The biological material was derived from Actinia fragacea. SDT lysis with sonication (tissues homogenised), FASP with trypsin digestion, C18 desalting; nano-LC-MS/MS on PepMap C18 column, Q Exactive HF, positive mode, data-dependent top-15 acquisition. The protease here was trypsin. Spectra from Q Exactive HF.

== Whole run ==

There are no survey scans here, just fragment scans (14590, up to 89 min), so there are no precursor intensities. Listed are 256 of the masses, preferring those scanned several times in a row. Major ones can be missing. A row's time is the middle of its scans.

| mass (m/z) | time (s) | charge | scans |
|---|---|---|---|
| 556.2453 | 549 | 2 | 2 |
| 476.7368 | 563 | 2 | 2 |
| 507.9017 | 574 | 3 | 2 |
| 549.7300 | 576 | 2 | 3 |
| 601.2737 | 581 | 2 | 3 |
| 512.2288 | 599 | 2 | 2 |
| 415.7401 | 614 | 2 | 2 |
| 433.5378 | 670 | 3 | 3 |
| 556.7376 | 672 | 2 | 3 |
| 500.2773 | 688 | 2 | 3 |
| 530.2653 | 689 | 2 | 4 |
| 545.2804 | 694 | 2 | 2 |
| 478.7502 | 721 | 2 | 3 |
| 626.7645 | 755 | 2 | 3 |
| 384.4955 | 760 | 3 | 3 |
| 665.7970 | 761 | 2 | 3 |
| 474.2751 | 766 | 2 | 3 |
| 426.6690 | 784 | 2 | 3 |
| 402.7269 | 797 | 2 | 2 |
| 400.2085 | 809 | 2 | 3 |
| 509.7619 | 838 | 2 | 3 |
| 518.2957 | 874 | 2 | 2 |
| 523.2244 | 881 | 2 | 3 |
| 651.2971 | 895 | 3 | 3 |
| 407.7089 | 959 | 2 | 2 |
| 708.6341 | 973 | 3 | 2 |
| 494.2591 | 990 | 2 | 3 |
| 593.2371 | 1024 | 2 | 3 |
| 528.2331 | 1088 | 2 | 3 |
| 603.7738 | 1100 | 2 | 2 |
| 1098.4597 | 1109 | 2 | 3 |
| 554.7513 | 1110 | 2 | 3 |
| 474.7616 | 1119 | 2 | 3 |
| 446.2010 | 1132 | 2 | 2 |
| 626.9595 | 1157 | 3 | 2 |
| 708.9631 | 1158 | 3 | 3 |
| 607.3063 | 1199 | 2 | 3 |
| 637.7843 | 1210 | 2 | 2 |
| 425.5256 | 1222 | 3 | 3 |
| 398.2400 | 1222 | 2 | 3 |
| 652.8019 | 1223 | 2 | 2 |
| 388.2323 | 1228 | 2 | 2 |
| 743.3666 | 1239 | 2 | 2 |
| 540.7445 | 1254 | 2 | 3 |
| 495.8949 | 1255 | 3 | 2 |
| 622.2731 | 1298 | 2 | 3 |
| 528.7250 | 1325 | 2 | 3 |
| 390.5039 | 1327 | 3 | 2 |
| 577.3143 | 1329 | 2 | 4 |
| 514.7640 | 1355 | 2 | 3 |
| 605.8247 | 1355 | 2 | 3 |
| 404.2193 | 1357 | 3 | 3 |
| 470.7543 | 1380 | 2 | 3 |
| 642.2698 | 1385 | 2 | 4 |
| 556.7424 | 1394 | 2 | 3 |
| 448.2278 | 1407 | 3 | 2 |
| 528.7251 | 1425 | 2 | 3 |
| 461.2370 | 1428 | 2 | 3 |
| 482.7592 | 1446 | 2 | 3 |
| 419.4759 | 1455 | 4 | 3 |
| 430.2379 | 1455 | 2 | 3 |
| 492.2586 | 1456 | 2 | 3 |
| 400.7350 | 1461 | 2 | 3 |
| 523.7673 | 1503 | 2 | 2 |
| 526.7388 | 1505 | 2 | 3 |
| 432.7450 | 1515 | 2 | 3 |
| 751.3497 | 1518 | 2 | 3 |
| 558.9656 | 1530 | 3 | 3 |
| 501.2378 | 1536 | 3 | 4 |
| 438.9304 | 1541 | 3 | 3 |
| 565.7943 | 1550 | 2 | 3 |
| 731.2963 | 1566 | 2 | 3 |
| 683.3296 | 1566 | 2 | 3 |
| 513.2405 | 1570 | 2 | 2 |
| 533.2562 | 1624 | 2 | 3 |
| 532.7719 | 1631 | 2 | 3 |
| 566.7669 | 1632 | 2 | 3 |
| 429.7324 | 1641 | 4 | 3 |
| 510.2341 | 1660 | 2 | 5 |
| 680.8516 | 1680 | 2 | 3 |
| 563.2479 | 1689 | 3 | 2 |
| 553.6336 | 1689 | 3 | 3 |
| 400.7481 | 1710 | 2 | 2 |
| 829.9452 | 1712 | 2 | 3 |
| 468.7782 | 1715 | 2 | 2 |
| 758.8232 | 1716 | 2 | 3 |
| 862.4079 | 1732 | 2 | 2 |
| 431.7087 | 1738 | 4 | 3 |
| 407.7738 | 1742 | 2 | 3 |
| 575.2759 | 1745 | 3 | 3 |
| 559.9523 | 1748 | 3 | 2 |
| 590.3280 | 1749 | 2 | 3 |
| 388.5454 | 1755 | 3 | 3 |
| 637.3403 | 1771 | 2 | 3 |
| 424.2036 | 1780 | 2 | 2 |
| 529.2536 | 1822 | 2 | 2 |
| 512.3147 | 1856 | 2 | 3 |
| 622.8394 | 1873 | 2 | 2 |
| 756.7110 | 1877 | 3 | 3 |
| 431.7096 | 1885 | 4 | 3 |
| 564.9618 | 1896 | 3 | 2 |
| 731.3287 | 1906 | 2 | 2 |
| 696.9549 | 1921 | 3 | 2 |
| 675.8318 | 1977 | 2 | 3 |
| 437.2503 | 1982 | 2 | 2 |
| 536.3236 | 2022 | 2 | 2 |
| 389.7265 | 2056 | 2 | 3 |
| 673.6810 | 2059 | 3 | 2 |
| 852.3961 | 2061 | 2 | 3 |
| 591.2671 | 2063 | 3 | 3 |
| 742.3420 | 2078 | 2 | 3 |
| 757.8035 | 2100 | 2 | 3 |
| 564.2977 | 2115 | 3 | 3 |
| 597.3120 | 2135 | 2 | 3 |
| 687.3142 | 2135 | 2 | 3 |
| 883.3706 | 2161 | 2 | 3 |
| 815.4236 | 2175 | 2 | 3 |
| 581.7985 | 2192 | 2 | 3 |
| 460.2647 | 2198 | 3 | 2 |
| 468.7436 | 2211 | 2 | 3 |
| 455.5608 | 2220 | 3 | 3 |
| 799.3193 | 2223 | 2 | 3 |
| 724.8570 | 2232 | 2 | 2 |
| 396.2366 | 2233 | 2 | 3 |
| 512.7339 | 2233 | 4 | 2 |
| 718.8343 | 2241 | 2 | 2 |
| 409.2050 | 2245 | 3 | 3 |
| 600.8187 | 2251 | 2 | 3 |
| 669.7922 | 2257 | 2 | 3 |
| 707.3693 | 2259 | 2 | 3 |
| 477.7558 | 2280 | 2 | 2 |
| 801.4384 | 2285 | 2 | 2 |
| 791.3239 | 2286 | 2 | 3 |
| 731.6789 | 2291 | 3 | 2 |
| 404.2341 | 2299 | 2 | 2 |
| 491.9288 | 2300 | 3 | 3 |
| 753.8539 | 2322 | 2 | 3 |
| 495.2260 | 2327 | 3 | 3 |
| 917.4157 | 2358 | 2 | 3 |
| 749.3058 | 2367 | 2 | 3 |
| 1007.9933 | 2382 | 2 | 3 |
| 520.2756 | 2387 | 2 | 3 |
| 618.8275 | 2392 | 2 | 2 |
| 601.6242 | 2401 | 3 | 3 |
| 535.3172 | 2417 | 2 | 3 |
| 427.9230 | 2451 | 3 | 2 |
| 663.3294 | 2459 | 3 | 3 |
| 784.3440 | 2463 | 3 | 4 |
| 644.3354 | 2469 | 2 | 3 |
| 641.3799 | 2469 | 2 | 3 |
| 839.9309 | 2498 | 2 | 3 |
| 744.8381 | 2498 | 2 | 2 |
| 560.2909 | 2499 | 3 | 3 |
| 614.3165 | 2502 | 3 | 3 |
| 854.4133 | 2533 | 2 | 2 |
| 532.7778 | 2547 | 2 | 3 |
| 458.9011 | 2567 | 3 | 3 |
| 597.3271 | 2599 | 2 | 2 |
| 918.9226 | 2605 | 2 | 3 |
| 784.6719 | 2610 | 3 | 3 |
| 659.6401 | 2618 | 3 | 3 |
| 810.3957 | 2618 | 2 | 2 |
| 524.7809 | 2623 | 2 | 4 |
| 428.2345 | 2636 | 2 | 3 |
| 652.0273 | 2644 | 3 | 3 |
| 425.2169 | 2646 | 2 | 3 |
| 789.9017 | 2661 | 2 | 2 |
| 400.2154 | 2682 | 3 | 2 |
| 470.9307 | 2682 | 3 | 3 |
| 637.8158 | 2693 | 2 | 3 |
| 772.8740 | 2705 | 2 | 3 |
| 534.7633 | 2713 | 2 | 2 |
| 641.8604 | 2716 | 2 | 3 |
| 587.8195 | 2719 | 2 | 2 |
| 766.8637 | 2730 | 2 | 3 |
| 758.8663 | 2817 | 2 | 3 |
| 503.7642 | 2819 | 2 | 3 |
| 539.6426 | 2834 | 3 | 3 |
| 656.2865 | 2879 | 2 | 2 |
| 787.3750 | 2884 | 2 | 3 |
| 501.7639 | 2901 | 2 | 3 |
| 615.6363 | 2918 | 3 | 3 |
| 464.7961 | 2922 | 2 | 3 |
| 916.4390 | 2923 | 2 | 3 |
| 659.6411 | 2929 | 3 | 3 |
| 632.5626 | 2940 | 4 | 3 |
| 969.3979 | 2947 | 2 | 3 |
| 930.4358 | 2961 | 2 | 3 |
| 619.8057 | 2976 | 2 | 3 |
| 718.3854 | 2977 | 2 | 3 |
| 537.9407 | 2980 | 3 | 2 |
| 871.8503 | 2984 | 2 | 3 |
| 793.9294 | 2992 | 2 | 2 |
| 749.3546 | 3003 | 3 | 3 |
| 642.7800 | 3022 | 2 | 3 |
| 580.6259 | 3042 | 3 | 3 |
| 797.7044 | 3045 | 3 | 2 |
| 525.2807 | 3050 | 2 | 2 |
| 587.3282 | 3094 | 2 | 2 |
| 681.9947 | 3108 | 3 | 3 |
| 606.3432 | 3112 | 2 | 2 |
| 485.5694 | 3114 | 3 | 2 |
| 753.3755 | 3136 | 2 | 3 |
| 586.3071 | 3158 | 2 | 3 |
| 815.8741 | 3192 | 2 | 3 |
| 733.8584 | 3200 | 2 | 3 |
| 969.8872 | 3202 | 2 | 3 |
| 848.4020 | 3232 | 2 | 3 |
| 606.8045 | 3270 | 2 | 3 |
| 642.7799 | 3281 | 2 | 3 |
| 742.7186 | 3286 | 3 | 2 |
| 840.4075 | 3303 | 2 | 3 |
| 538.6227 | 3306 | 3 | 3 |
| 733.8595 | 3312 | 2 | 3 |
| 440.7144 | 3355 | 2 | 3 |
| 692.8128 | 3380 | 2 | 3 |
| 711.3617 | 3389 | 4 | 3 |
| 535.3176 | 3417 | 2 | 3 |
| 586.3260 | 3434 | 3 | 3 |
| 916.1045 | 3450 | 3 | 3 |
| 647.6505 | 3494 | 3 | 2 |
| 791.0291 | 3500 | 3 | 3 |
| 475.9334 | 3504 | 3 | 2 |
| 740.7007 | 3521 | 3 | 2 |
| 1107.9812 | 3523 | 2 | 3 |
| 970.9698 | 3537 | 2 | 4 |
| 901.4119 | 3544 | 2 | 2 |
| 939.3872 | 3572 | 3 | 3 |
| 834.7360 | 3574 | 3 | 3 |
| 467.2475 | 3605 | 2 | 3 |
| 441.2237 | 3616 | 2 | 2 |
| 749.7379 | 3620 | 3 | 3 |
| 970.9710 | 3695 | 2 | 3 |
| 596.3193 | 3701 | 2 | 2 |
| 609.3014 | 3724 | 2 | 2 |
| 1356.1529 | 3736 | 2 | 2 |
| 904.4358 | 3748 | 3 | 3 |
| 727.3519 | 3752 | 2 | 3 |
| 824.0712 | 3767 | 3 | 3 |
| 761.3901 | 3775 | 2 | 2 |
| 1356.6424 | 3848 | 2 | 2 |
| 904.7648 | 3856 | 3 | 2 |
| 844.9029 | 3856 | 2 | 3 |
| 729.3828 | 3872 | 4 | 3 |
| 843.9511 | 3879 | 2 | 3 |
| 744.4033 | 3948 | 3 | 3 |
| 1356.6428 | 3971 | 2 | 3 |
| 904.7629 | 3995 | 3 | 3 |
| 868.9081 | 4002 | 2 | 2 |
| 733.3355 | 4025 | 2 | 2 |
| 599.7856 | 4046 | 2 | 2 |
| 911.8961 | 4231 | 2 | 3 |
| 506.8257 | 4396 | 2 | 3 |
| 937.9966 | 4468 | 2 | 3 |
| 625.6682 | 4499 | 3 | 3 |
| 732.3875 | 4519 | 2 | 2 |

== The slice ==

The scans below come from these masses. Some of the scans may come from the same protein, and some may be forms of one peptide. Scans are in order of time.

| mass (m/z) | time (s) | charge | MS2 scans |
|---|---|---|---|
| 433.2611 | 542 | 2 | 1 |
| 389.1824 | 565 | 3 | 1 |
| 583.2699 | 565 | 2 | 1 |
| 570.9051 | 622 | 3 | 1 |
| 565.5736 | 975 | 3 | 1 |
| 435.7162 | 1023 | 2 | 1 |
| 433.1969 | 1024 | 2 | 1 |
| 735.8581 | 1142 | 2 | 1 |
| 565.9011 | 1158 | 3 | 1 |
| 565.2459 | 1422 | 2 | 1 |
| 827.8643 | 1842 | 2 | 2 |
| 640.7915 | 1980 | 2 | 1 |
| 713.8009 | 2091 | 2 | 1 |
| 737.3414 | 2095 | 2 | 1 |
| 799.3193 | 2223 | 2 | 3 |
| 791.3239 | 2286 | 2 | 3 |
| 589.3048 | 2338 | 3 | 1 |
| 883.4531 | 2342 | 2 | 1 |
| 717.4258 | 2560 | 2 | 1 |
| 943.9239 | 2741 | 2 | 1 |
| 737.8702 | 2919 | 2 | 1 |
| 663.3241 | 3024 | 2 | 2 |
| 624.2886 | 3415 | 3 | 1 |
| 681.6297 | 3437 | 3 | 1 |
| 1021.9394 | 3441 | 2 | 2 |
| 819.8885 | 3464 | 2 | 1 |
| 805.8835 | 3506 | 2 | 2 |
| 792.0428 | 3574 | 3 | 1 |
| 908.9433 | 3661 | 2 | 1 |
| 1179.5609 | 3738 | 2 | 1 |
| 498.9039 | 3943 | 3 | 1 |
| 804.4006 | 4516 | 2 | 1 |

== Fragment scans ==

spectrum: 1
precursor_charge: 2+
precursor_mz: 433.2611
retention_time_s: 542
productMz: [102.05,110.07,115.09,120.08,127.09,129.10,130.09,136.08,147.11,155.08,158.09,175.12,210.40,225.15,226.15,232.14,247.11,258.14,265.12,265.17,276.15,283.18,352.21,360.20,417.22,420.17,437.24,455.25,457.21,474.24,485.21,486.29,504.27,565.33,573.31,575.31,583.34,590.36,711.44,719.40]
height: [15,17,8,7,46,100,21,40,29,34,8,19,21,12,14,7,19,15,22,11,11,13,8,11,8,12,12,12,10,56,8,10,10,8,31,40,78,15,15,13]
First choice: GPKPPIEK
Estimated confidence: firm, 99%
From: Gelsolin-like protein 1 isoform X1 (LOC116300252, A0A6P8IE70, Actinia tenebrosa)
Ions assigned: 102.05 is imm(E), 127.09 is a2, 129.10 is y1-H2O, 130.09 is y1-NH3, 147.11 is y1, 155.08 is b2, 258.14 is y2-H2O, 265.17 is b3-H2O, 276.15 is y2, 283.18 is b3, 437.24 is internal-PPIE, 486.29 is y4, 565.33 is y5-H2O, 583.34 is y5, 590.36 is b6, 711.44 is y6, 719.40 is b7

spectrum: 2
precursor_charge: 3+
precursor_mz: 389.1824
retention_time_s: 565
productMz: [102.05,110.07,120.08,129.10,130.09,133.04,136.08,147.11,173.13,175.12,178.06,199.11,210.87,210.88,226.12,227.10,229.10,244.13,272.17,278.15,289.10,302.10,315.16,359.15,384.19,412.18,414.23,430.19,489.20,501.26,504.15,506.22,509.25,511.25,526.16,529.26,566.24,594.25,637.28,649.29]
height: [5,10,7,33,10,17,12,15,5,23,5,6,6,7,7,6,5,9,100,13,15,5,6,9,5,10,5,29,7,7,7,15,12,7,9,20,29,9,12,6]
First choice: KDADVAC[+57.0215]QMK
Estimated confidence: firm, 99%
From: a variant or close relative of LOW QUALITY PROTEIN: scavenger receptor cysteine-rich domain superfamily protein-like (LOC116287676, A0A6P8H440, Actinia tenebrosa)
Ions assigned: 129.10 is y1-H2O, 130.09 is y1-NH3, 133.04 is imm(C(cam)), 147.11 is y1, 226.12 is b2-H2O, 227.10 is b2-NH3, 244.13 is b2, 278.15 is y2, 302.10 is internal-DAD, 315.16 is b3, 412.18 is b4-H2O, 430.19 is b4, 501.26 is a5, 511.25 is b5-H2O, 529.26 is b5, 566.24 is y4, 637.28 is y5

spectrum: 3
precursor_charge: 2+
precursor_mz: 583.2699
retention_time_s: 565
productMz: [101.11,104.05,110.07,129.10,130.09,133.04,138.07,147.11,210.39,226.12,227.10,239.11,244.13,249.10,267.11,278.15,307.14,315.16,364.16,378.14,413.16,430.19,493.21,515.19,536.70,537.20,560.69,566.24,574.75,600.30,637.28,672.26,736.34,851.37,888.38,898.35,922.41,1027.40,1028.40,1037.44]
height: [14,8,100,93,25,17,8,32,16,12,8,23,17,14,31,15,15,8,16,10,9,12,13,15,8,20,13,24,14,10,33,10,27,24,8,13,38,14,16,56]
The same neutral mass as scan 2, at another charge and at about the same time. Recurring here: that scan's b2, b3, b4, y1, y2, y4 and y5.
First choice: KDADVAC[+57.0215]QMK
Estimated confidence: firm, 99%
From: a variant or close relative of LOW QUALITY PROTEIN: scavenger receptor cysteine-rich domain superfamily protein-like (LOC116287676, A0A6P8H440, Actinia tenebrosa)
Ions assigned: 101.11 is a1, 104.05 is imm(M), 129.10 is y1-H2O, 130.09 is y1-NH3, 133.04 is imm(C(cam)), 147.11 is y1, 226.12 is b2-H2O, 227.10 is b2-NH3, 244.13 is b2, 278.15 is y2, 315.16 is b3, 413.16 is b4-NH3, 430.19 is b4, 566.24 is y4, 574.75 is p-NH3 2+, 600.30 is b6, 637.28 is y5, 736.34 is y6, 851.37 is y7, 888.38 is b8, 922.41 is y8, 1037.44 is y9
Apparently also in the isolation window: HEEFEEGC[+57.0215]K [z=2] - 267.11 is b2, 307.14 is y2, 364.16 is y3, 493.21 is y4, 672.26 is b5, 898.35 is y7, 1027.40 is y8

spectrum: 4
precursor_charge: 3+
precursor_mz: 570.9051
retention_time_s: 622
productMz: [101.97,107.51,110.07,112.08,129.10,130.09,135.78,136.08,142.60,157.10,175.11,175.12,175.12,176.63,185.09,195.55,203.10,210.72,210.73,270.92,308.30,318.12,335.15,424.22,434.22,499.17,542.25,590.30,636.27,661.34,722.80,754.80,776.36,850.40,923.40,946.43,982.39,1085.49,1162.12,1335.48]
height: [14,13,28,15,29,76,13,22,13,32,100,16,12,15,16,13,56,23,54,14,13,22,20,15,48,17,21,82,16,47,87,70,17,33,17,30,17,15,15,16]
First choice: TTSC[+57.0215]NHSM[+15.9949]DAGVVC[+57.0215]R
Estimated confidence: firm, 99%
From: LOW QUALITY PROTEIN: scavenger receptor cysteine-rich domain superfamily protein-like (LOC116287676, A0A6P8H440, Actinia tenebrosa)
Ions assigned: 110.07 is imm(H), 129.10 is internal-GV-CO, 157.10 is internal-GV, 175.11 is a2, 175.12 is y1, 185.09 is b2-H2O, 203.10 is b2, 318.12 is y2-NH3, 335.15 is y2, 434.22 is y3, 499.17 is internal-SC[+57.0215]NH, 590.30 is y5, 661.34 is y6, 722.80 is y13-CH4SO 2+, 754.80 is y13 2+, 776.36 is y7, 923.40 is y8, 946.43 is y9-CH4SO

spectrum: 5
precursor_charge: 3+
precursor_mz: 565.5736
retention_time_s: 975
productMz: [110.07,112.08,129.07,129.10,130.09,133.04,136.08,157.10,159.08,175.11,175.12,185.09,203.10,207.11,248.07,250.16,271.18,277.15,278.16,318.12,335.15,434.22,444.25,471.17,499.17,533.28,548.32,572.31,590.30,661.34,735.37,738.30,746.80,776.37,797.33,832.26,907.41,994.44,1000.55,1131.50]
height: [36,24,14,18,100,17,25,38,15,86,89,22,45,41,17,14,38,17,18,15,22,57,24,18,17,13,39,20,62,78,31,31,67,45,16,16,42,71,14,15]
Compared with scan 4, the neutral mass is about 15.99 Da lighter. Recurring here: that scan's b2, y1, y2, y3, y5, y6 and y7. Moved by the same mass, divided by the ion's charge: scan 4's y8 to 907.41, y13 2+ to 746.80.
First choice: TTSC[+57.0215]NHSMDAGVVC[+57.0215]R
Estimated confidence: firm, 99%
From: LOW QUALITY PROTEIN: scavenger receptor cysteine-rich domain superfamily protein-like (LOC116287676, A0A6P8H440, Actinia tenebrosa)
Ions assigned: 110.07 is imm(H), 129.07 is internal-AG, 129.10 is internal-GV-CO, 133.04 is imm(C(cam)), 157.10 is internal-GV, 175.11 is a2, 175.12 is y1, 185.09 is b2-H2O, 203.10 is b2, 248.07 is internal-SC[+57.0215], 318.12 is y2-NH3, 335.15 is y2, 434.22 is y3, 499.17 is internal-SC[+57.0215]NH, 533.28 is y4, 590.30 is y5, 661.34 is y6, 738.30 is y13-NH3 2+, 746.80 is y13 2+, 776.37 is y7, 797.33 is y14 2+, 907.41 is y8, 994.44 is y9, 1131.50 is y10

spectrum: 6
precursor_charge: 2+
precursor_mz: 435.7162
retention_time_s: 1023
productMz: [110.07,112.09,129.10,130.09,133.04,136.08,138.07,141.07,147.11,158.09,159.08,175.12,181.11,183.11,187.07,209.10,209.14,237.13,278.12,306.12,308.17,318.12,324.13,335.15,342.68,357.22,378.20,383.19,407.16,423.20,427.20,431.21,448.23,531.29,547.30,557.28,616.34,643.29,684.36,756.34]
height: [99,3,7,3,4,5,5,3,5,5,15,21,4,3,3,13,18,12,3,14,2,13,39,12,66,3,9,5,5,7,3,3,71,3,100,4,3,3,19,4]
First choice: DAHVIC[+57.0215]R
Estimated confidence: firm, 99%
From: LOW QUALITY PROTEIN: scavenger receptor cysteine-rich domain superfamily protein-like (LOC116287676, A0A6P8H440, Actinia tenebrosa)
Ions assigned: 110.07 is imm(H), 112.09 is imm(R-NH3), 133.04 is imm(C(cam)), 158.09 is y1-NH3, 159.08 is a2, 175.12 is y1, 181.11 is internal-AH-CO, 187.07 is b2, 209.10 is internal-AH, 209.14 is internal-HV-CO, 237.13 is internal-HV, 306.12 is b3-H2O, 308.17 is internal-AHV, 318.12 is y2-NH3, 324.13 is b3, 335.15 is y2, 342.68 is y5 2+, 378.20 is y6 2+, 423.20 is b4, 427.20 is p-NH3 2+, 431.21 is y3-NH3, 448.23 is y3, 547.30 is y4, 684.36 is y5

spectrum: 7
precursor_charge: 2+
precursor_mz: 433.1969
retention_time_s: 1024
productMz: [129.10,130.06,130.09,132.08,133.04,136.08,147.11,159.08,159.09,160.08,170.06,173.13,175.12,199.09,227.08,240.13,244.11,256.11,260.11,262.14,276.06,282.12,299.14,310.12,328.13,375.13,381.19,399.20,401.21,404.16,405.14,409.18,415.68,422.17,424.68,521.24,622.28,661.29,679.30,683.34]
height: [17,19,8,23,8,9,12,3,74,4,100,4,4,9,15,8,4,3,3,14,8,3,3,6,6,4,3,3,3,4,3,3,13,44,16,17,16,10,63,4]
First choice: WGTVC[+57.0215]DK
Estimated confidence: firm, 99%
From: LOW QUALITY PROTEIN: scavenger receptor cysteine-rich domain superfamily protein-like (LOC116287676, A0A6P8H440, Actinia tenebrosa)
Ions assigned: 129.10 is y1-H2O, 130.09 is y1-NH3, 133.04 is imm(C(cam)), 147.11 is y1, 159.08 is internal-GT, 159.09 is imm(W), 244.11 is b2, 260.11 is internal-VC[+57.0215], 262.14 is y2, 276.06 is internal-C[+57.0215]D, 375.13 is internal-VC[+57.0215]D, 404.16 is y3-H2O, 405.14 is y3-NH3, 422.17 is y3, 424.68 is p-NH3 2+, 521.24 is y4, 622.28 is y5, 661.29 is y6-H2O, 679.30 is y6

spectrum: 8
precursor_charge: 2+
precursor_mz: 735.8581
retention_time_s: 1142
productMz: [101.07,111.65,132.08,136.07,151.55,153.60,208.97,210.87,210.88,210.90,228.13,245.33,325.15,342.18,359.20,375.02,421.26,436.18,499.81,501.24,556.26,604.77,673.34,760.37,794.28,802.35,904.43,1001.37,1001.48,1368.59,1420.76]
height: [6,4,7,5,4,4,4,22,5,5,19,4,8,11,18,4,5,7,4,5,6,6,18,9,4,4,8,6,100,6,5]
First choice: LNNQPGSSPMQAAR
Estimated confidence: good, 90%
From: Phosphate carrier protein, mitochondrial-like (LOC116303277, A0A6P8IP76, Actinia tenebrosa)
Ions assigned: 101.07 is imm(Q), 228.13 is b2, 325.15 is b3-NH3, 342.18 is b3, 501.24 is y10 2+, 556.26 is y11-H2O 2+, 673.34 is y6, 760.37 is y7, 904.43 is y9, 1001.48 is y10

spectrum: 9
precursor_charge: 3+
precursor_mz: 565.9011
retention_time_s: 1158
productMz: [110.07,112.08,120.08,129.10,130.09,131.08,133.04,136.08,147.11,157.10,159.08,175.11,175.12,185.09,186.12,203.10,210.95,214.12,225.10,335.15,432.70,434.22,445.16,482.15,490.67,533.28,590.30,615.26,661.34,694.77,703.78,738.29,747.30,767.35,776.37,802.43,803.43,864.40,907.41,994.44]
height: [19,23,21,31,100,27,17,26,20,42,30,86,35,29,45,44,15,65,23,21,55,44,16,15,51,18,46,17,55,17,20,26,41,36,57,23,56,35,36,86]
Compared with scan 5, the neutral mass is about 0.98 Da heavier. The peaks in common include scan 5's y2, y3, y4, y5, y6, y7, y8 and y9. Shifted by that mass, divided by the ion's charge: scan 5's y13 2+ to 747.30.
First choice: TTSC[+57.0215]N[+0.9840]HSMDAGVVC[+57.0215]R
Estimated confidence: good, 95%
From: LOW QUALITY PROTEIN: scavenger receptor cysteine-rich domain superfamily protein-like (LOC116287676, A0A6P8H440, Actinia tenebrosa)
Ions assigned: 110.07 is imm(H), 129.10 is internal-GV-CO, 133.04 is imm(C(cam)), 157.10 is internal-GV, 175.11 is a2, 175.12 is y1, 185.09 is b2-H2O, 203.10 is b2, 225.10 is internal-HS, 335.15 is y2, 434.22 is y3, 533.28 is y4, 590.30 is y5, 615.26 is y11-NH3 2+, 661.34 is y6, 694.77 is y12-H2O 2+, 703.78 is y12 2+, 738.29 is y13-H2O 2+, 747.30 is y13 2+, 776.37 is y7, 907.41 is y8, 994.44 is y9

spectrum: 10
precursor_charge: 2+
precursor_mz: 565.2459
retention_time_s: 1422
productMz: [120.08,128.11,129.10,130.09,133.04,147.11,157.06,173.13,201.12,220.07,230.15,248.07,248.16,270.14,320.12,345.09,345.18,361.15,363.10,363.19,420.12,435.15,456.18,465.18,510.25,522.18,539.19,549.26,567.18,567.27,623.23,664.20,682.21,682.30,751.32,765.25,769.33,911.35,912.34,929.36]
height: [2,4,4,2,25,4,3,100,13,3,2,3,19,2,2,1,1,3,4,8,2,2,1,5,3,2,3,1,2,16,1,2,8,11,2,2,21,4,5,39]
First choice: SIC[+57.0215]SDGFDTK
Estimated confidence: firm, 99%
From: LOW QUALITY PROTEIN: scavenger receptor cysteine-rich domain superfamily protein-like (LOC116287676, A0A6P8H440, Actinia tenebrosa)
Ions assigned: 120.08 is imm(F), 129.10 is y1-H2O, 130.09 is y1-NH3, 133.04 is imm(C(cam)), 147.11 is y1, 173.13 is a2, 201.12 is b2, 220.07 is internal-C[+57.0215]S-CO, 230.15 is y2-H2O, 248.07 is internal-C[+57.0215]S, 248.16 is y2, 320.12 is internal-DGF, 345.09 is internal-C[+57.0215]SD-H2O, 345.18 is y3-H2O, 361.15 is b3, 363.10 is internal-C[+57.0215]SD, 363.19 is y3, 420.12 is internal-C[+57.0215]SDG, 435.15 is internal-DGFD, 456.18 is y8-H2O 2+, 465.18 is y8 2+, 510.25 is y4, 549.26 is y5-H2O, 567.27 is y5, 682.30 is y6, 751.32 is y7-H2O, 769.33 is y7, 911.35 is y8-H2O, 912.34 is y8-NH3, 929.36 is y8

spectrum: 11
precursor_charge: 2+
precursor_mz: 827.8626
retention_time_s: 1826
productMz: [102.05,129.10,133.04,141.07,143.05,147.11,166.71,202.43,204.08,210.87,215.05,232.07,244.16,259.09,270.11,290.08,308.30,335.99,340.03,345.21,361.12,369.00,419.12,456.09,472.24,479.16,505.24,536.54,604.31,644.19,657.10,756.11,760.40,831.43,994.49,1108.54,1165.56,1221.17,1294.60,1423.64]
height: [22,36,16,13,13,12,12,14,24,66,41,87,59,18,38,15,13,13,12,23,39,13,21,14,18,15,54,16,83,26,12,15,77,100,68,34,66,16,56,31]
First choice: AC[+57.0215]EEGNYAGVVC[+57.0215]TPK
Estimated confidence: firm, 99%
From: a variant or close relative of LOW QUALITY PROTEIN: scavenger receptor cysteine-rich domain superfamily protein-like (LOC116287676, A0A6P8H440, Actinia tenebrosa)
Ions assigned: 102.05 is imm(E), 129.10 is y1-H2O, 133.04 is imm(C(cam)), 147.11 is y1, 204.08 is a2, 232.07 is b2, 244.16 is y2, 259.09 is internal-EE, 290.08 is internal-C[+57.0215]E, 345.21 is y3, 361.12 is b3, 419.12 is internal-C[+57.0215]EE, 505.24 is y4, 604.31 is y5, 644.19 is b6-NH3, 760.40 is y7, 831.43 is y8, 994.49 is y9, 1108.54 is y10, 1165.56 is y11, 1294.60 is y12, 1423.64 is y13

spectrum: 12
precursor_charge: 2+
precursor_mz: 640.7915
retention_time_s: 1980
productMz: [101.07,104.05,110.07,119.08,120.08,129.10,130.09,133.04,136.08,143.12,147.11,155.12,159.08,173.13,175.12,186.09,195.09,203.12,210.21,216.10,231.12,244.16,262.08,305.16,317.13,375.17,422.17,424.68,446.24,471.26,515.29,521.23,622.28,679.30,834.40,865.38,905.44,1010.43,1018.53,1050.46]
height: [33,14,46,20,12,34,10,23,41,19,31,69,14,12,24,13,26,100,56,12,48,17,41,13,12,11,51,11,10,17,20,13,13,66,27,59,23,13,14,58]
Against scan 7, this peptide measures about 415.19 Da heavier. Recurring here: that scan's y1, y3, y4, y5 and y6.
First choice: VMGQWGTVC[+57.0215]DK
Estimated confidence: firm, 99%
From: a variant or close relative of LOW QUALITY PROTEIN: scavenger receptor cysteine-rich domain superfamily protein-like (LOC116287676, A0A6P8H440, Actinia tenebrosa)
Ions assigned: 101.07 is imm(Q), 104.05 is imm(M), 129.10 is y1-H2O, 130.09 is y1-NH3, 133.04 is imm(C(cam)), 147.11 is y1, 159.08 is internal-GT, 186.09 is internal-GQ, 203.12 is a2, 231.12 is b2, 317.13 is internal-MGQ, 422.17 is y3, 424.68 is y7-NH3 2+, 521.23 is y4, 622.28 is y5, 679.30 is y6, 865.38 is y7, 1050.46 is y9

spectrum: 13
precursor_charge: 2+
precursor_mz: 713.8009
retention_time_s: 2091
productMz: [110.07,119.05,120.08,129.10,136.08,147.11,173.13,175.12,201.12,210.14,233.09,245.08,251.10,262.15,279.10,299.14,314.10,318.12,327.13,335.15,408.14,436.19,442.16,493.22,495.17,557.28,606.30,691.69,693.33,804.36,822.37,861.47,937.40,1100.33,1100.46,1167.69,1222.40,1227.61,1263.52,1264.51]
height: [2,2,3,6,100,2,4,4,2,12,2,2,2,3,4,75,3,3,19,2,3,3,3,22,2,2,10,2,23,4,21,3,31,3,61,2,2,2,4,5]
First choice: YYYDESIGTC[+57.0215]R
Estimated confidence: firm, 99%
From: PI-actitoxin-Aeq3a-like (LOC116287538, A0A6P8HBL9, Actinia tenebrosa)
Ions assigned: 136.08 is imm(Y), 173.13 is internal-SI-CO, 175.12 is y1, 201.12 is internal-SI, 245.08 is internal-DE, 251.10 is internal-YD-CO, 279.10 is internal-YD, 299.14 is a2, 318.12 is y2-NH3, 327.13 is b2, 335.15 is y2, 408.14 is internal-YDE, 436.19 is y3, 442.16 is internal-YYD, 493.22 is y4, 495.17 is internal-YDES, 606.30 is y5, 693.33 is y6, 804.36 is y7-H2O, 822.37 is y7, 937.40 is y8, 1100.46 is y9, 1263.52 is y10, 1264.51 is y10 isotope

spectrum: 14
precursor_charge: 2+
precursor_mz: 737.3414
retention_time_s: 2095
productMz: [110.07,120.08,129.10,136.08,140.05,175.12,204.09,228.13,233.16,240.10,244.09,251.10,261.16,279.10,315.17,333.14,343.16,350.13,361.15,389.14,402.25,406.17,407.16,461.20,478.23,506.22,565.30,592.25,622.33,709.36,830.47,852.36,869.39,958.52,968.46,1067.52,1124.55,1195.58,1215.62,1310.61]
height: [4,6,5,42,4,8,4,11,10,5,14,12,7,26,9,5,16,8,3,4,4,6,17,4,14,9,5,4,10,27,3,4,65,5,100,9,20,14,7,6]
First choice: YDAGVVC[+57.0215]SGYQVR
Estimated confidence: firm, 99%
From: LOW QUALITY PROTEIN: scavenger receptor cysteine-rich domain superfamily protein-like (LOC116287676, A0A6P8H440, Actinia tenebrosa)
Ions assigned: 136.08 is imm(Y), 175.12 is y1, 228.13 is internal-QV, 244.09 is internal-DAG, 251.10 is a2, 279.10 is b2, 343.16 is internal-DAGV, 350.13 is b3, 389.14 is b4-H2O, 402.25 is y3, 407.16 is b4, 478.23 is a5, 506.22 is b5, 565.30 is y4, 622.33 is y5, 709.36 is y6, 869.39 is y7, 968.46 is y8, 1067.52 is y9, 1124.55 is y10, 1195.58 is y11, 1310.61 is y12

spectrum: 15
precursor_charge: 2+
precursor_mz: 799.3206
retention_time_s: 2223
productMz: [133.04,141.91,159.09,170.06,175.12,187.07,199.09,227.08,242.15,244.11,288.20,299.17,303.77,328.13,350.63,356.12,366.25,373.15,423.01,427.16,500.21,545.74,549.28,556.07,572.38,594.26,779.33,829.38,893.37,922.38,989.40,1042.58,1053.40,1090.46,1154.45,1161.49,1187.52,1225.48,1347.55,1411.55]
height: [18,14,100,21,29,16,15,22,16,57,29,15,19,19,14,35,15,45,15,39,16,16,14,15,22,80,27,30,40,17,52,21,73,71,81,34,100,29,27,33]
First choice: WGEATC[+57.0215]NDDNM[+15.9949]LR
Estimated confidence: firm, 99%
From: a variant or close relative of LOW QUALITY PROTEIN: scavenger receptor cysteine-rich domain superfamily protein-like (LOC116287676, A0A6P8H440, Actinia tenebrosa)
Ions assigned: 133.04 is imm(C(cam)), 159.09 is imm(W), 175.12 is y1, 187.07 is internal-GE, 244.11 is b2, 288.20 is y2, 373.15 is b3, 549.28 is y4, 779.33 is y6, 829.38 is y7-CH4SO, 893.37 is y7, 989.40 is y8-CH4SO, 1053.40 is y8, 1154.45 is y9, 1161.49 is y10-CH4SO, 1225.48 is y10, 1347.55 is y12-CH4SO, 1411.55 is y12

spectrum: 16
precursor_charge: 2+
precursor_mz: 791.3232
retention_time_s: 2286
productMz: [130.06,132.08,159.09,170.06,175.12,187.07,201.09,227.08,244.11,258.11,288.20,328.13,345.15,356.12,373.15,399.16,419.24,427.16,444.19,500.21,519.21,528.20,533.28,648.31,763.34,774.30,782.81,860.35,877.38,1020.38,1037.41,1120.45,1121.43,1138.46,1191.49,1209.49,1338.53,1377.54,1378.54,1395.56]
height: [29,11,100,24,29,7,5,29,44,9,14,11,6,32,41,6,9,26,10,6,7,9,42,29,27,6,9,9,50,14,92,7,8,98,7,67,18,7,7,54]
Against scan 15, this peptide measures about 15.99 Da lighter. The peaks in common include that scan's b2, b3, y1 and y2. Shifted by that mass: that scan's y4 to 533.28, y6 to 763.34, y7 to 877.38, y8 to 1037.41, y9 to 1138.46.
First choice: WGEATC[+57.0215]NDDNMLR
Estimated confidence: firm, 99%
From: a variant or close relative of LOW QUALITY PROTEIN: scavenger receptor cysteine-rich domain superfamily protein-like (LOC116287676, A0A6P8H440, Actinia tenebrosa)
Ions assigned: 159.09 is imm(W), 175.12 is y1, 187.07 is internal-GE, 201.09 is internal-EA, 244.11 is b2, 258.11 is internal-GEA, 288.20 is y2, 345.15 is a3, 373.15 is b3, 419.24 is y3, 444.19 is b4, 519.21 is y8 2+, 533.28 is y4, 648.31 is y5, 763.34 is y6, 782.81 is p-NH3 2+, 860.35 is y7-NH3, 877.38 is y7, 1020.38 is y8-NH3, 1037.41 is y8, 1120.45 is y9-H2O, 1121.43 is y9-NH3, 1138.46 is y9, 1191.49 is y10-H2O, 1209.49 is y10, 1338.53 is y11, 1377.54 is y12-H2O, 1378.54 is y12-H2O isotope, 1395.56 is y12

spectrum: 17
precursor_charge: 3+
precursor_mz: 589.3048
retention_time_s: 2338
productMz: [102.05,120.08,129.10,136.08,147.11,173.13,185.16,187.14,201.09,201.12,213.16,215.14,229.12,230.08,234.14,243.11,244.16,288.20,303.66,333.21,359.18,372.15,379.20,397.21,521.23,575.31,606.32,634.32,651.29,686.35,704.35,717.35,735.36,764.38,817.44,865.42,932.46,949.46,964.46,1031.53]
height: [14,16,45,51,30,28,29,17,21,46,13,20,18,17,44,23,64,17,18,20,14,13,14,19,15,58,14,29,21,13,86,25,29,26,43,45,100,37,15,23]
First choice: YKDNITVDLENQVSK
Estimated confidence: firm, 99%
From: LOW QUALITY PROTEIN: scavenger receptor cysteine-rich domain superfamily protein-like (LOC116287676, A0A6P8H440, Actinia tenebrosa)
Ions assigned: 102.05 is imm(E), 129.10 is y1-H2O, 136.08 is imm(Y), 147.11 is y1, 173.13 is internal-TV-CO, 187.14 is internal-IT-CO, 201.12 is internal-TV, 215.14 is internal-IT, 229.12 is internal-DL, 230.08 is internal-DN, 234.14 is y2, 243.11 is internal-NQ, 333.21 is y3, 359.18 is b6-H2O 2+, 372.15 is internal-ENQ, 379.20 is a3, 521.23 is b4, 575.31 is y5, 606.32 is a5, 634.32 is b5, 686.35 is y6-H2O, 704.35 is y6, 717.35 is b12 2+, 735.36 is b6, 817.44 is y7, 932.46 is y8, 949.46 is b8, 1031.53 is y9

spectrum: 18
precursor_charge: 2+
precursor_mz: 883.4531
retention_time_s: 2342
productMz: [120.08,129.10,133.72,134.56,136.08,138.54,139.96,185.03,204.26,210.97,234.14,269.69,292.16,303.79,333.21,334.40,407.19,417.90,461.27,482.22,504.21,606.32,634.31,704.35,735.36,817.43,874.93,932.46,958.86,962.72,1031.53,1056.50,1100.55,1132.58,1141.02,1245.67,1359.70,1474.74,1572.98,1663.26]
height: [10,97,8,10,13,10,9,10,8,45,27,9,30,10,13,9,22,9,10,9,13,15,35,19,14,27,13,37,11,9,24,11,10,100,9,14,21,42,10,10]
Same neutral mass as scan 17, in a different charge state and at about the same time. Recurring here: that scan's b5, b6, y2, y3, y6, y7, y8 and y9.
First choice: YKDNITVDLENQVSK
Estimated confidence: firm, 99%
From: LOW QUALITY PROTEIN: scavenger receptor cysteine-rich domain superfamily protein-like (LOC116287676, A0A6P8H440, Actinia tenebrosa)
Ions assigned: 129.10 is y1-H2O, 136.08 is imm(Y), 234.14 is y2, 292.16 is b2, 333.21 is y3, 407.19 is b3, 461.27 is y4, 504.21 is b4-NH3, 634.31 is b5, 704.35 is y6, 735.36 is b6, 817.43 is y7, 874.93 is p-NH3 2+, 932.46 is y8, 1031.53 is y9, 1132.58 is y10, 1245.67 is y11, 1359.70 is y12, 1474.74 is y13

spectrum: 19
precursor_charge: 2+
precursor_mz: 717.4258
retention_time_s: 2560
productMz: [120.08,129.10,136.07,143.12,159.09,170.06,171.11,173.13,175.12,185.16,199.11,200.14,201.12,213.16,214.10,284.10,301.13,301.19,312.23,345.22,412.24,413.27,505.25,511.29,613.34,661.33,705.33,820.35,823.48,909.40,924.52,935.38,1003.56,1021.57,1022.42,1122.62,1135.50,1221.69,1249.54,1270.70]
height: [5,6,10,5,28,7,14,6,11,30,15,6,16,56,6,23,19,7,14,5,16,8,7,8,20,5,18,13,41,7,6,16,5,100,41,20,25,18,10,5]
First choice: IVVTPTPLPQNVR
Estimated confidence: firm, 98%
From: a variant or close relative of LOW QUALITY PROTEIN: scavenger receptor cysteine-rich domain superfamily protein-like (LOC116287676, A0A6P8H440, Actinia tenebrosa)
Ions assigned: 171.11 is internal-TP-CO, 173.13 is internal-VT-CO, 175.12 is y1, 185.16 is a2, 199.11 is internal-TP, 201.12 is internal-VT, 213.16 is b2, 312.23 is b3, 412.24 is y7 2+, 413.27 is b4, 511.29 is y9 2+, 613.34 is y5, 823.48 is y7, 924.52 is y8, 1003.56 is y9-H2O, 1021.57 is y9, 1122.62 is y10, 1221.69 is y11

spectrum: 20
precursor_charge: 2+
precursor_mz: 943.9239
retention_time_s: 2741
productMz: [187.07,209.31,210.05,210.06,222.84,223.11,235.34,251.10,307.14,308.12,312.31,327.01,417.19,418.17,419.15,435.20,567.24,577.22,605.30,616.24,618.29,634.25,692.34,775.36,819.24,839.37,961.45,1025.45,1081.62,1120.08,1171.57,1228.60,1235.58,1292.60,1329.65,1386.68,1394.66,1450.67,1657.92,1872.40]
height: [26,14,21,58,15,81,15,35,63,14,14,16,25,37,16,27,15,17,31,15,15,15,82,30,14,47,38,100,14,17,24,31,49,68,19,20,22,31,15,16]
First choice: SYGEGTGPIWM[+15.9949]SGLQC[+57.0215]K
Estimated confidence: firm, 99%
From: a variant or close relative of LOW QUALITY PROTEIN: scavenger receptor cysteine-rich domain superfamily protein-like (LOC116287676, A0A6P8H440, Actinia tenebrosa)
Ions assigned: 187.07 is internal-GE, 223.11 is a2, 251.10 is b2, 307.14 is y2, 308.12 is b3, 417.19 is y3-H2O, 418.17 is y3-NH3, 419.15 is b4-H2O, 435.20 is y3, 577.22 is b6-H2O, 605.30 is y5, 618.29 is y10 2+, 692.34 is y6, 839.37 is y7, 961.45 is y8-CH4SO, 1025.45 is y8, 1228.60 is y11-CH4SO, 1235.58 is y10, 1292.60 is y11, 1329.65 is y12-CH4SO, 1386.68 is y13-CH4SO, 1450.67 is y13

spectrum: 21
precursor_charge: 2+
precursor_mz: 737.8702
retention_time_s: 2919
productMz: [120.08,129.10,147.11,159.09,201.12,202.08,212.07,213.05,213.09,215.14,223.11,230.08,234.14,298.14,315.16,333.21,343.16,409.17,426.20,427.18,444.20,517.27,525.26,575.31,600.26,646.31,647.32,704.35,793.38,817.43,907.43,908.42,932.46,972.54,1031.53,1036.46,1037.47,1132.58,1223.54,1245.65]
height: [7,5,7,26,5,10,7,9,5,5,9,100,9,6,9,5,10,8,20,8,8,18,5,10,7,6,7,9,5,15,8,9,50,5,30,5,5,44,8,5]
Compared with scan 18, the neutral mass is about 291.17 Da lighter. The peaks in common include that scan's y2, y3, y6, y7, y8, y9 and y10. Shifted by that mass: scan 18's b6 to 444.20 (b4 here).
First choice: DNITVDLENQVSK
Estimated confidence: firm, 99%
From: LOW QUALITY PROTEIN: scavenger receptor cysteine-rich domain superfamily protein-like (LOC116287676, A0A6P8H440, Actinia tenebrosa)
Ions assigned: 129.10 is y1-H2O, 147.11 is y1, 201.12 is internal-TV, 202.08 is a2, 212.07 is b2-H2O, 213.05 is b2-NH3, 215.14 is internal-IT, 230.08 is b2, 234.14 is y2, 315.16 is a3, 333.21 is y3, 343.16 is b3, 426.20 is b4-H2O, 427.18 is b4-NH3, 444.20 is b4, 525.26 is b5-H2O, 575.31 is y5, 704.35 is y6, 817.43 is y7, 932.46 is y8, 1031.53 is y9, 1132.58 is y10

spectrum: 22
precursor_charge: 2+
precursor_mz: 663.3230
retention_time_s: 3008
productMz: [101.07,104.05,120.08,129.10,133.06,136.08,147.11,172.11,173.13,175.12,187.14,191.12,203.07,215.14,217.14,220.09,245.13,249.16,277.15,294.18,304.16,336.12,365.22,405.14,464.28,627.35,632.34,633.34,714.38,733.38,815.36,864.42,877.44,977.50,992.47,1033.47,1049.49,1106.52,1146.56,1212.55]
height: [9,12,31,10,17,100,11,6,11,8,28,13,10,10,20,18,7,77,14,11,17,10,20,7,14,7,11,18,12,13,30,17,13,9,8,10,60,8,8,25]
First choice: IYGDYSYVAFK
Estimated confidence: firm, 99%
From: a variant or close relative of LOW QUALITY PROTEIN: scavenger receptor cysteine-rich domain superfamily protein-like (LOC116287676, A0A6P8H440, Actinia tenebrosa)
Ions assigned: 120.08 is imm(F), 129.10 is y1-H2O, 136.08 is imm(Y), 147.11 is y1, 249.16 is a2, 277.15 is b2, 294.18 is y2, 336.12 is internal-YGD, 365.22 is y3, 464.28 is y4, 627.35 is y5, 714.38 is y6, 877.44 is y7, 992.47 is y8, 1049.49 is y9, 1212.55 is y10

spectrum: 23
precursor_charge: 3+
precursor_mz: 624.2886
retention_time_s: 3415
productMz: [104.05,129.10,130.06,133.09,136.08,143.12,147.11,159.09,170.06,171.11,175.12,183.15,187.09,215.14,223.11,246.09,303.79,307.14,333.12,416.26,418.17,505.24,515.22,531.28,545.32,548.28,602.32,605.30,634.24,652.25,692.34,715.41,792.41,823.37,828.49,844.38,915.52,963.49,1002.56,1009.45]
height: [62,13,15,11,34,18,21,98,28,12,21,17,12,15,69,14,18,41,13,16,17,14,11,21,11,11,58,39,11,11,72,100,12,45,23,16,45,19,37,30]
Relative to scan 20, this peptide measures about 15.99 Da lighter. Shared peaks include that scan's y2, y5 and y6. Moved by the same mass: scan 20's y7 to 823.37, y8 to 1009.45.
First choice: SYGEGTGPIWMSGLQC[+57.0215]K
Estimated confidence: firm, 99%
From: a variant or close relative of LOW QUALITY PROTEIN: scavenger receptor cysteine-rich domain superfamily protein-like (LOC116287676, A0A6P8H440, Actinia tenebrosa)
Ions assigned: 104.05 is imm(M), 129.10 is y1-H2O, 136.08 is imm(Y), 143.12 is internal-GL-CO, 147.11 is y1, 159.09 is imm(W), 171.11 is internal-GL, 223.11 is a2, 307.14 is y2, 418.17 is y3-NH3, 548.28 is y4, 605.30 is y5, 634.24 is b7-H2O, 652.25 is b7, 692.34 is y6, 823.37 is y7, 844.38 is b9-H2O, 1009.45 is y8

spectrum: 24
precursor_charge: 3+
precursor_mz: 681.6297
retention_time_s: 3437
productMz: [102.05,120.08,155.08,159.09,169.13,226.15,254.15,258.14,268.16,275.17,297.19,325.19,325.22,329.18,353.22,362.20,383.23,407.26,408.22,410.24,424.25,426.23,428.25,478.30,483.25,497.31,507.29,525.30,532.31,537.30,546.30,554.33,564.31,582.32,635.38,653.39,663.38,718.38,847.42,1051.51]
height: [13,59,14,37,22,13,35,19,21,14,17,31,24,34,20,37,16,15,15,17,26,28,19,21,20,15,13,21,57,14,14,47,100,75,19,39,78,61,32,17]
First choice: GSENSIEDC[+57.0215]GFEWGISGAK
Estimated confidence: good, 90%
From: a variant or close relative of LOW QUALITY PROTEIN: scavenger receptor cysteine-rich domain superfamily protein-like (LOC116287676, A0A6P8H440, Actinia tenebrosa)
Ions assigned: 102.05 is imm(E), 120.08 is imm(F), 159.09 is imm(W), 258.14 is y3-NH3, 275.17 is y3, 329.18 is internal-ISGA, 362.20 is y4, 532.31 is y6, 718.38 is y7, 847.42 is y8, 1051.51 is y10

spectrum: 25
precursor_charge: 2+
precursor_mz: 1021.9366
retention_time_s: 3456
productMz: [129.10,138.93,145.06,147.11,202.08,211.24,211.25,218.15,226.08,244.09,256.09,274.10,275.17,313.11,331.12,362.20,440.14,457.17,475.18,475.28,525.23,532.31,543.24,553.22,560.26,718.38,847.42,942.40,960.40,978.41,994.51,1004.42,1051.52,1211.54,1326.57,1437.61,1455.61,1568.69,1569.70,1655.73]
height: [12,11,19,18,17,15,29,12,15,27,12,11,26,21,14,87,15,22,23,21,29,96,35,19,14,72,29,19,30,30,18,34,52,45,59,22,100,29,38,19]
The same neutral mass as scan 24, at another charge and at about the same time. Shared peaks include scan 24's y3, y4, y6, y7, y8 and y10.
First choice: GSENSIEDC[+57.0215]GFEWGISGAK
Estimated confidence: good, 90%
From: a variant or close relative of LOW QUALITY PROTEIN: scavenger receptor cysteine-rich domain superfamily protein-like (LOC116287676, A0A6P8H440, Actinia tenebrosa)
Ions assigned: 129.10 is y1-H2O, 145.06 is b2, 147.11 is y1, 202.08 is internal-NS, 218.15 is y2, 226.08 is internal-EN-H2O, 244.09 is internal-EN, 256.09 is b3-H2O, 274.10 is b3, 275.17 is y3, 313.11 is internal-SEN-H2O, 331.12 is internal-SEN, 362.20 is y4, 457.17 is b5-H2O, 475.18 is b5, 475.28 is y5, 532.31 is y6, 718.38 is y7, 847.42 is y8, 1051.52 is y10, 1211.54 is y11, 1326.57 is y12, 1437.61 is y13-H2O, 1455.61 is y13, 1568.69 is y14, 1569.70 is y14 isotope, 1655.73 is y15

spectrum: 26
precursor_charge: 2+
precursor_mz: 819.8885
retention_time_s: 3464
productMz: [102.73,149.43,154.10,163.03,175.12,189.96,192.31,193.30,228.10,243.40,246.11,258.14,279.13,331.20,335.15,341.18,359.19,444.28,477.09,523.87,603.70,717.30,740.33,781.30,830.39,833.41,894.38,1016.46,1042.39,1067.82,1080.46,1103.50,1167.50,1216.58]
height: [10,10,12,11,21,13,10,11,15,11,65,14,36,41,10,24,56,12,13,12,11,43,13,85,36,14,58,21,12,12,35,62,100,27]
First choice: TSGLISWLGNM[+15.9949]QC[+57.0215]R
Estimated confidence: firm, 99%
From: a variant or close relative of LOW QUALITY PROTEIN: scavenger receptor cysteine-rich domain superfamily protein-like (LOC116287676, A0A6P8H440, Actinia tenebrosa)
Ions assigned: 175.12 is y1, 228.10 is b3-H2O, 246.11 is b3, 258.14 is internal-SGL, 331.20 is a4, 335.15 is y2, 341.18 is b4-H2O, 359.19 is b4, 717.30 is y6-CH4SO, 781.30 is y6, 830.39 is y7-CH4SO, 894.38 is y7, 1016.46 is y8-CH4SO, 1080.46 is y8, 1103.50 is y9-CH4SO, 1167.50 is y9, 1216.58 is y10-CH4SO

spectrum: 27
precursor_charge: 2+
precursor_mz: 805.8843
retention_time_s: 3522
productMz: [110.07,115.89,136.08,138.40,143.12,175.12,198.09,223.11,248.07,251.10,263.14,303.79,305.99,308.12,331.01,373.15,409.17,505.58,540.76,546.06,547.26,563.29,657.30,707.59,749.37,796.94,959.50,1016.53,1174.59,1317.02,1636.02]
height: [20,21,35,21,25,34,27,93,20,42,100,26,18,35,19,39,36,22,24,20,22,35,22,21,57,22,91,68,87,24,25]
First choice: SYGEGTGPIWMSGLR
Estimated confidence: firm, 99%
From: a variant or close relative of LOW QUALITY PROTEIN: scavenger receptor cysteine-rich domain superfamily protein-like (LOC116287676, A0A6P8H440, Actinia tenebrosa)
Ions assigned: 136.08 is imm(Y), 175.12 is y1, 223.11 is a2, 251.10 is b2, 308.12 is b3, 563.29 is y5, 749.37 is y6, 959.50 is y8, 1016.53 is y9, 1174.59 is y11

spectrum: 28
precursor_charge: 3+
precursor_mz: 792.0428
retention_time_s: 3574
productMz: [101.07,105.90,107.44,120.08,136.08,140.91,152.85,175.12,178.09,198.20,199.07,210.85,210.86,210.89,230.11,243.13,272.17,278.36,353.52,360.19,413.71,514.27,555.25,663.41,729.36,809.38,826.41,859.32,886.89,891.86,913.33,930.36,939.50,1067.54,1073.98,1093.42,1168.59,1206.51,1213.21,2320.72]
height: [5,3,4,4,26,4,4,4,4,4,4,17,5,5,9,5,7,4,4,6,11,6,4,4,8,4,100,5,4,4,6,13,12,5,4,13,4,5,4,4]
First choice: M[+15.9949]NGYYDVAYITQIPSQAGNPR
Estimated confidence: firm, 99%
From: LOW QUALITY PROTEIN: scavenger receptor cysteine-rich domain superfamily protein-like (LOC116287676, A0A6P8H440, Actinia tenebrosa)
Ions assigned: 101.07 is imm(Q), 136.08 is imm(Y), 175.12 is y1, 230.11 is internal-TQ, 272.17 is y2, 413.71 is y8 2+, 514.27 is y5, 555.25 is internal-PSQAGN, 729.36 is y7, 809.38 is y8-NH3, 826.41 is y8, 859.32 is b7, 913.33 is b8-NH3, 930.36 is b8, 939.50 is y9, 1067.54 is y10, 1093.42 is b9, 1168.59 is y11, 1206.51 is b10

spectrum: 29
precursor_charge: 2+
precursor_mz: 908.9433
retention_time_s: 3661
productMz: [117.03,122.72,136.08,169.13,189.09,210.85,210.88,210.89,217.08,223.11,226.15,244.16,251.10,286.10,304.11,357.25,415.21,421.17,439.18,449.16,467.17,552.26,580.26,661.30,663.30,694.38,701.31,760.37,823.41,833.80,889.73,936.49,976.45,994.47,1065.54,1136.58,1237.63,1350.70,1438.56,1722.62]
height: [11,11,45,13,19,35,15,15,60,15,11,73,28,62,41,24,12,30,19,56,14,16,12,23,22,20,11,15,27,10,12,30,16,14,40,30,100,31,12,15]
First choice: SESYITAEIESSYLPK
Estimated confidence: firm, 99%
From: a variant or close relative of LOW QUALITY PROTEIN: scavenger receptor cysteine-rich domain superfamily protein-like (LOC116287676, A0A6P8H440, Actinia tenebrosa)
Ions assigned: 136.08 is imm(Y), 189.09 is a2, 217.08 is b2, 223.11 is internal-SY-CO, 226.15 is y2-H2O, 244.16 is y2, 251.10 is internal-SY, 286.10 is b3-H2O, 304.11 is b3, 357.25 is y3, 415.21 is internal-ITAE, 439.18 is a4, 449.16 is b4-H2O, 467.17 is b4, 552.26 is a5, 580.26 is b5, 663.30 is b6-H2O, 694.38 is y6, 823.41 is y7, 936.49 is y8, 976.45 is b9-H2O, 994.47 is b9, 1065.54 is y9, 1136.58 is y10, 1237.63 is y11, 1350.70 is y12

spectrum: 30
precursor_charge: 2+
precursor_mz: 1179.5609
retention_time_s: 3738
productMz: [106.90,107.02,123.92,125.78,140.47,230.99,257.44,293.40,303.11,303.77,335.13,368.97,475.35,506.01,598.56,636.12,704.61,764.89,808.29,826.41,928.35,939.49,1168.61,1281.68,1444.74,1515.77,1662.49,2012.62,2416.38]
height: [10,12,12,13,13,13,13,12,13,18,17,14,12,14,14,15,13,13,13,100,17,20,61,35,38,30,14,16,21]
Against scan 28, this peptide measures about 16.00 Da lighter. Shared peaks include scan 28's y8, y9 and y11.
First choice: MNGYYDVAYITQIPSQAGNPR
Estimated confidence: good, 90%
From: LOW QUALITY PROTEIN: scavenger receptor cysteine-rich domain superfamily protein-like (LOC116287676, A0A6P8H440, Actinia tenebrosa)
Ions assigned: 303.11 is b3, 335.13 is internal-NGY, 826.41 is y8, 939.49 is y9, 1168.61 is y11, 1281.68 is y12, 1444.74 is y13, 1515.77 is y14

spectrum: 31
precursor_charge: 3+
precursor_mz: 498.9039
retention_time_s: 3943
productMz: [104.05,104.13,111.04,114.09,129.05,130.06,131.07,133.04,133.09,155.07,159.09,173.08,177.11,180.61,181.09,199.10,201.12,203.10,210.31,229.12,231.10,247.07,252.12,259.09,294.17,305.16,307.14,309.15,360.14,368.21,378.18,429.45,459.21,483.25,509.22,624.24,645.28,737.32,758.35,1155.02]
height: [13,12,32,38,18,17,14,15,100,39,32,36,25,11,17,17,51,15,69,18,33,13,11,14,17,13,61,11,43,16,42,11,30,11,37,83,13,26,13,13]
First choice: TEEVWLLDMAC[+57.0215]K
Estimated confidence: firm, 99%
From: LOW QUALITY PROTEIN: scavenger receptor cysteine-rich domain superfamily protein-like (LOC116287676, A0A6P8H440, Actinia tenebrosa)
Ions assigned: 104.05 is imm(M), 133.04 is imm(C(cam)), 159.09 is imm(W), 203.10 is a2, 231.10 is b2, 307.14 is y2, 360.14 is b3, 378.18 is y3, 459.21 is b4, 509.22 is y4, 624.24 is y5, 645.28 is b5, 737.32 is y6

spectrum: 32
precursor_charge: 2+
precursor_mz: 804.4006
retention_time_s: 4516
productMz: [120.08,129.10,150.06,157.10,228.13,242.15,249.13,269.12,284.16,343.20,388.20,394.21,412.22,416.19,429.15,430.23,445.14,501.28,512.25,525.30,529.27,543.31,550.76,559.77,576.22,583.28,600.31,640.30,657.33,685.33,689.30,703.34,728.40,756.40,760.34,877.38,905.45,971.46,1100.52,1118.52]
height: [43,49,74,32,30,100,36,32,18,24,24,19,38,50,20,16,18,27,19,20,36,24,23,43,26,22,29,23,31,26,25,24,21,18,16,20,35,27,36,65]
First choice: VQTLTC[+57.0215]PGNFIAGVM
Estimated confidence: good, 95%
From: a variant or close relative of LOW QUALITY PROTEIN: scavenger receptor cysteine-rich domain superfamily protein-like (LOC116287676, A0A6P8H440, Actinia tenebrosa)
Ions assigned: 120.08 is imm(F), 150.06 is y1, 228.13 is b2, 242.15 is internal-IAG, 249.13 is y2, 269.12 is internal-PGN, 343.20 is internal-QTL, 416.19 is internal-PGNF, 429.15 is internal-C[+57.0215]PGN, 525.30 is b5-H2O, 529.27 is internal-PGNFI, 543.31 is b5, 600.31 is internal-PGNFIA, 685.33 is b6-H2O, 703.34 is b6, 905.45 is y9, 971.46 is b9, 1100.52 is b10-H2O, 1118.52 is b10

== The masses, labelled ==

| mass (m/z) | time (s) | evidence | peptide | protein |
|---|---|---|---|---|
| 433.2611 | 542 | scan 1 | GPKPPIEK | Gelsolin-like protein 1 isoform X1 (A0A6P8IE70) |
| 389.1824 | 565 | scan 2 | KDADVAC[+57.0215]QMK | a variant or close relative of LOW QUALITY PROTEIN: scavenger receptor cysteine-rich domain superfamily protein-like (A0A6P8H440) |
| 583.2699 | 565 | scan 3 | KDADVAC[+57.0215]QMK | a variant or close relative of LOW QUALITY PROTEIN: scavenger receptor cysteine-rich domain superfamily protein-like (A0A6P8H440) |
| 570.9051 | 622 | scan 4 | TTSC[+57.0215]NHSM[+15.9949]DAGVVC[+57.0215]R | LOW QUALITY PROTEIN: scavenger receptor cysteine-rich domain superfamily protein-like (A0A6P8H440) |
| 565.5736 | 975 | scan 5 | TTSC[+57.0215]NHSMDAGVVC[+57.0215]R | LOW QUALITY PROTEIN: scavenger receptor cysteine-rich domain superfamily protein-like (A0A6P8H440) |
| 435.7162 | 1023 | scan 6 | DAHVIC[+57.0215]R | LOW QUALITY PROTEIN: scavenger receptor cysteine-rich domain superfamily protein-like (A0A6P8H440) |
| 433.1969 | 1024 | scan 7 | WGTVC[+57.0215]DK | LOW QUALITY PROTEIN: scavenger receptor cysteine-rich domain superfamily protein-like (A0A6P8H440) |
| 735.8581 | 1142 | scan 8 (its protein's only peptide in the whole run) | LNNQPGSSPMQAAR | Phosphate carrier protein, mitochondrial-like (A0A6P8IP76) (rests on one peptide) |
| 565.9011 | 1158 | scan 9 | TTSC[+57.0215]N[+0.9840]HSMDAGVVC[+57.0215]R | LOW QUALITY PROTEIN: scavenger receptor cysteine-rich domain superfamily protein-like (A0A6P8H440) |
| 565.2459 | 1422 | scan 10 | SIC[+57.0215]SDGFDTK | LOW QUALITY PROTEIN: scavenger receptor cysteine-rich domain superfamily protein-like (A0A6P8H440) |
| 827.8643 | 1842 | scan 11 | AC[+57.0215]EEGNYAGVVC[+57.0215]TPK | a variant or close relative of LOW QUALITY PROTEIN: scavenger receptor cysteine-rich domain superfamily protein-like (A0A6P8H440) |
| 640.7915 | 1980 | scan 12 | VMGQWGTVC[+57.0215]DK | a variant or close relative of LOW QUALITY PROTEIN: scavenger receptor cysteine-rich domain superfamily protein-like (A0A6P8H440) |
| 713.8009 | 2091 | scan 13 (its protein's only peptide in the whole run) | YYYDESIGTC[+57.0215]R | PI-actitoxin-Aeq3a-like (A0A6P8HBL9) (rests on one peptide) |
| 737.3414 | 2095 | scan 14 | YDAGVVC[+57.0215]SGYQVR | LOW QUALITY PROTEIN: scavenger receptor cysteine-rich domain superfamily protein-like (A0A6P8H440) |
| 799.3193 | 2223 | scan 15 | WGEATC[+57.0215]NDDNM[+15.9949]LR | a variant or close relative of LOW QUALITY PROTEIN: scavenger receptor cysteine-rich domain superfamily protein-like (A0A6P8H440) |
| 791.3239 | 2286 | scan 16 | WGEATC[+57.0215]NDDNMLR | a variant or close relative of LOW QUALITY PROTEIN: scavenger receptor cysteine-rich domain superfamily protein-like (A0A6P8H440) |
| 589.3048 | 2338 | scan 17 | YKDNITVDLENQVSK | LOW QUALITY PROTEIN: scavenger receptor cysteine-rich domain superfamily protein-like (A0A6P8H440) |
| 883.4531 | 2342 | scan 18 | YKDNITVDLENQVSK | LOW QUALITY PROTEIN: scavenger receptor cysteine-rich domain superfamily protein-like (A0A6P8H440) |
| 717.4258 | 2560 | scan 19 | IVVTPTPLPQNVR | a variant or close relative of LOW QUALITY PROTEIN: scavenger receptor cysteine-rich domain superfamily protein-like (A0A6P8H440) |
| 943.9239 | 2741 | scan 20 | SYGEGTGPIWM[+15.9949]SGLQC[+57.0215]K | a variant or close relative of LOW QUALITY PROTEIN: scavenger receptor cysteine-rich domain superfamily protein-like (A0A6P8H440) |
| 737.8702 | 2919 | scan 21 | DNITVDLENQVSK | LOW QUALITY PROTEIN: scavenger receptor cysteine-rich domain superfamily protein-like (A0A6P8H440) |
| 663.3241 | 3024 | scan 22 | IYGDYSYVAFK | a variant or close relative of LOW QUALITY PROTEIN: scavenger receptor cysteine-rich domain superfamily protein-like (A0A6P8H440) |
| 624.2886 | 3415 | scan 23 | SYGEGTGPIWMSGLQC[+57.0215]K | a variant or close relative of LOW QUALITY PROTEIN: scavenger receptor cysteine-rich domain superfamily protein-like (A0A6P8H440) |
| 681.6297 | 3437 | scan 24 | GSENSIEDC[+57.0215]GFEWGISGAK | a variant or close relative of LOW QUALITY PROTEIN: scavenger receptor cysteine-rich domain superfamily protein-like (A0A6P8H440) |
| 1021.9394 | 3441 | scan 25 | GSENSIEDC[+57.0215]GFEWGISGAK | a variant or close relative of LOW QUALITY PROTEIN: scavenger receptor cysteine-rich domain superfamily protein-like (A0A6P8H440) |
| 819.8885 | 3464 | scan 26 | TSGLISWLGNM[+15.9949]QC[+57.0215]R | a variant or close relative of LOW QUALITY PROTEIN: scavenger receptor cysteine-rich domain superfamily protein-like (A0A6P8H440) |
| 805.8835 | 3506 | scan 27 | SYGEGTGPIWMSGLR | a variant or close relative of LOW QUALITY PROTEIN: scavenger receptor cysteine-rich domain superfamily protein-like (A0A6P8H440) |
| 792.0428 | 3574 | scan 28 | M[+15.9949]NGYYDVAYITQIPSQAGNPR | LOW QUALITY PROTEIN: scavenger receptor cysteine-rich domain superfamily protein-like (A0A6P8H440) |
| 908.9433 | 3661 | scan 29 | SESYITAEIESSYLPK | a variant or close relative of LOW QUALITY PROTEIN: scavenger receptor cysteine-rich domain superfamily protein-like (A0A6P8H440) |
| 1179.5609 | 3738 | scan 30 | MNGYYDVAYITQIPSQAGNPR | LOW QUALITY PROTEIN: scavenger receptor cysteine-rich domain superfamily protein-like (A0A6P8H440) |
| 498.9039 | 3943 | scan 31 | TEEVWLLDMAC[+57.0215]K | LOW QUALITY PROTEIN: scavenger receptor cysteine-rich domain superfamily protein-like (A0A6P8H440) |
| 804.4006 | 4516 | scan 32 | VQTLTC[+57.0215]PGNFIAGVM | a variant or close relative of LOW QUALITY PROTEIN: scavenger receptor cysteine-rich domain superfamily protein-like (A0A6P8H440) |

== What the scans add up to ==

- Scans 2, 3, 4, 5, 6, 7, 9, 10, 11, 12, 14, 15, 16, 17, 18, 19, 20, 21, 22, 23, 24, 25, 26, 27, 28, 29, 30, 31 and 32: 21 peptides of LOW QUALITY PROTEIN: scavenger receptor cysteine-rich domain superfamily protein-like (LOC116287676, A0A6P8H440, Actinia tenebrosa) or of its close relatives.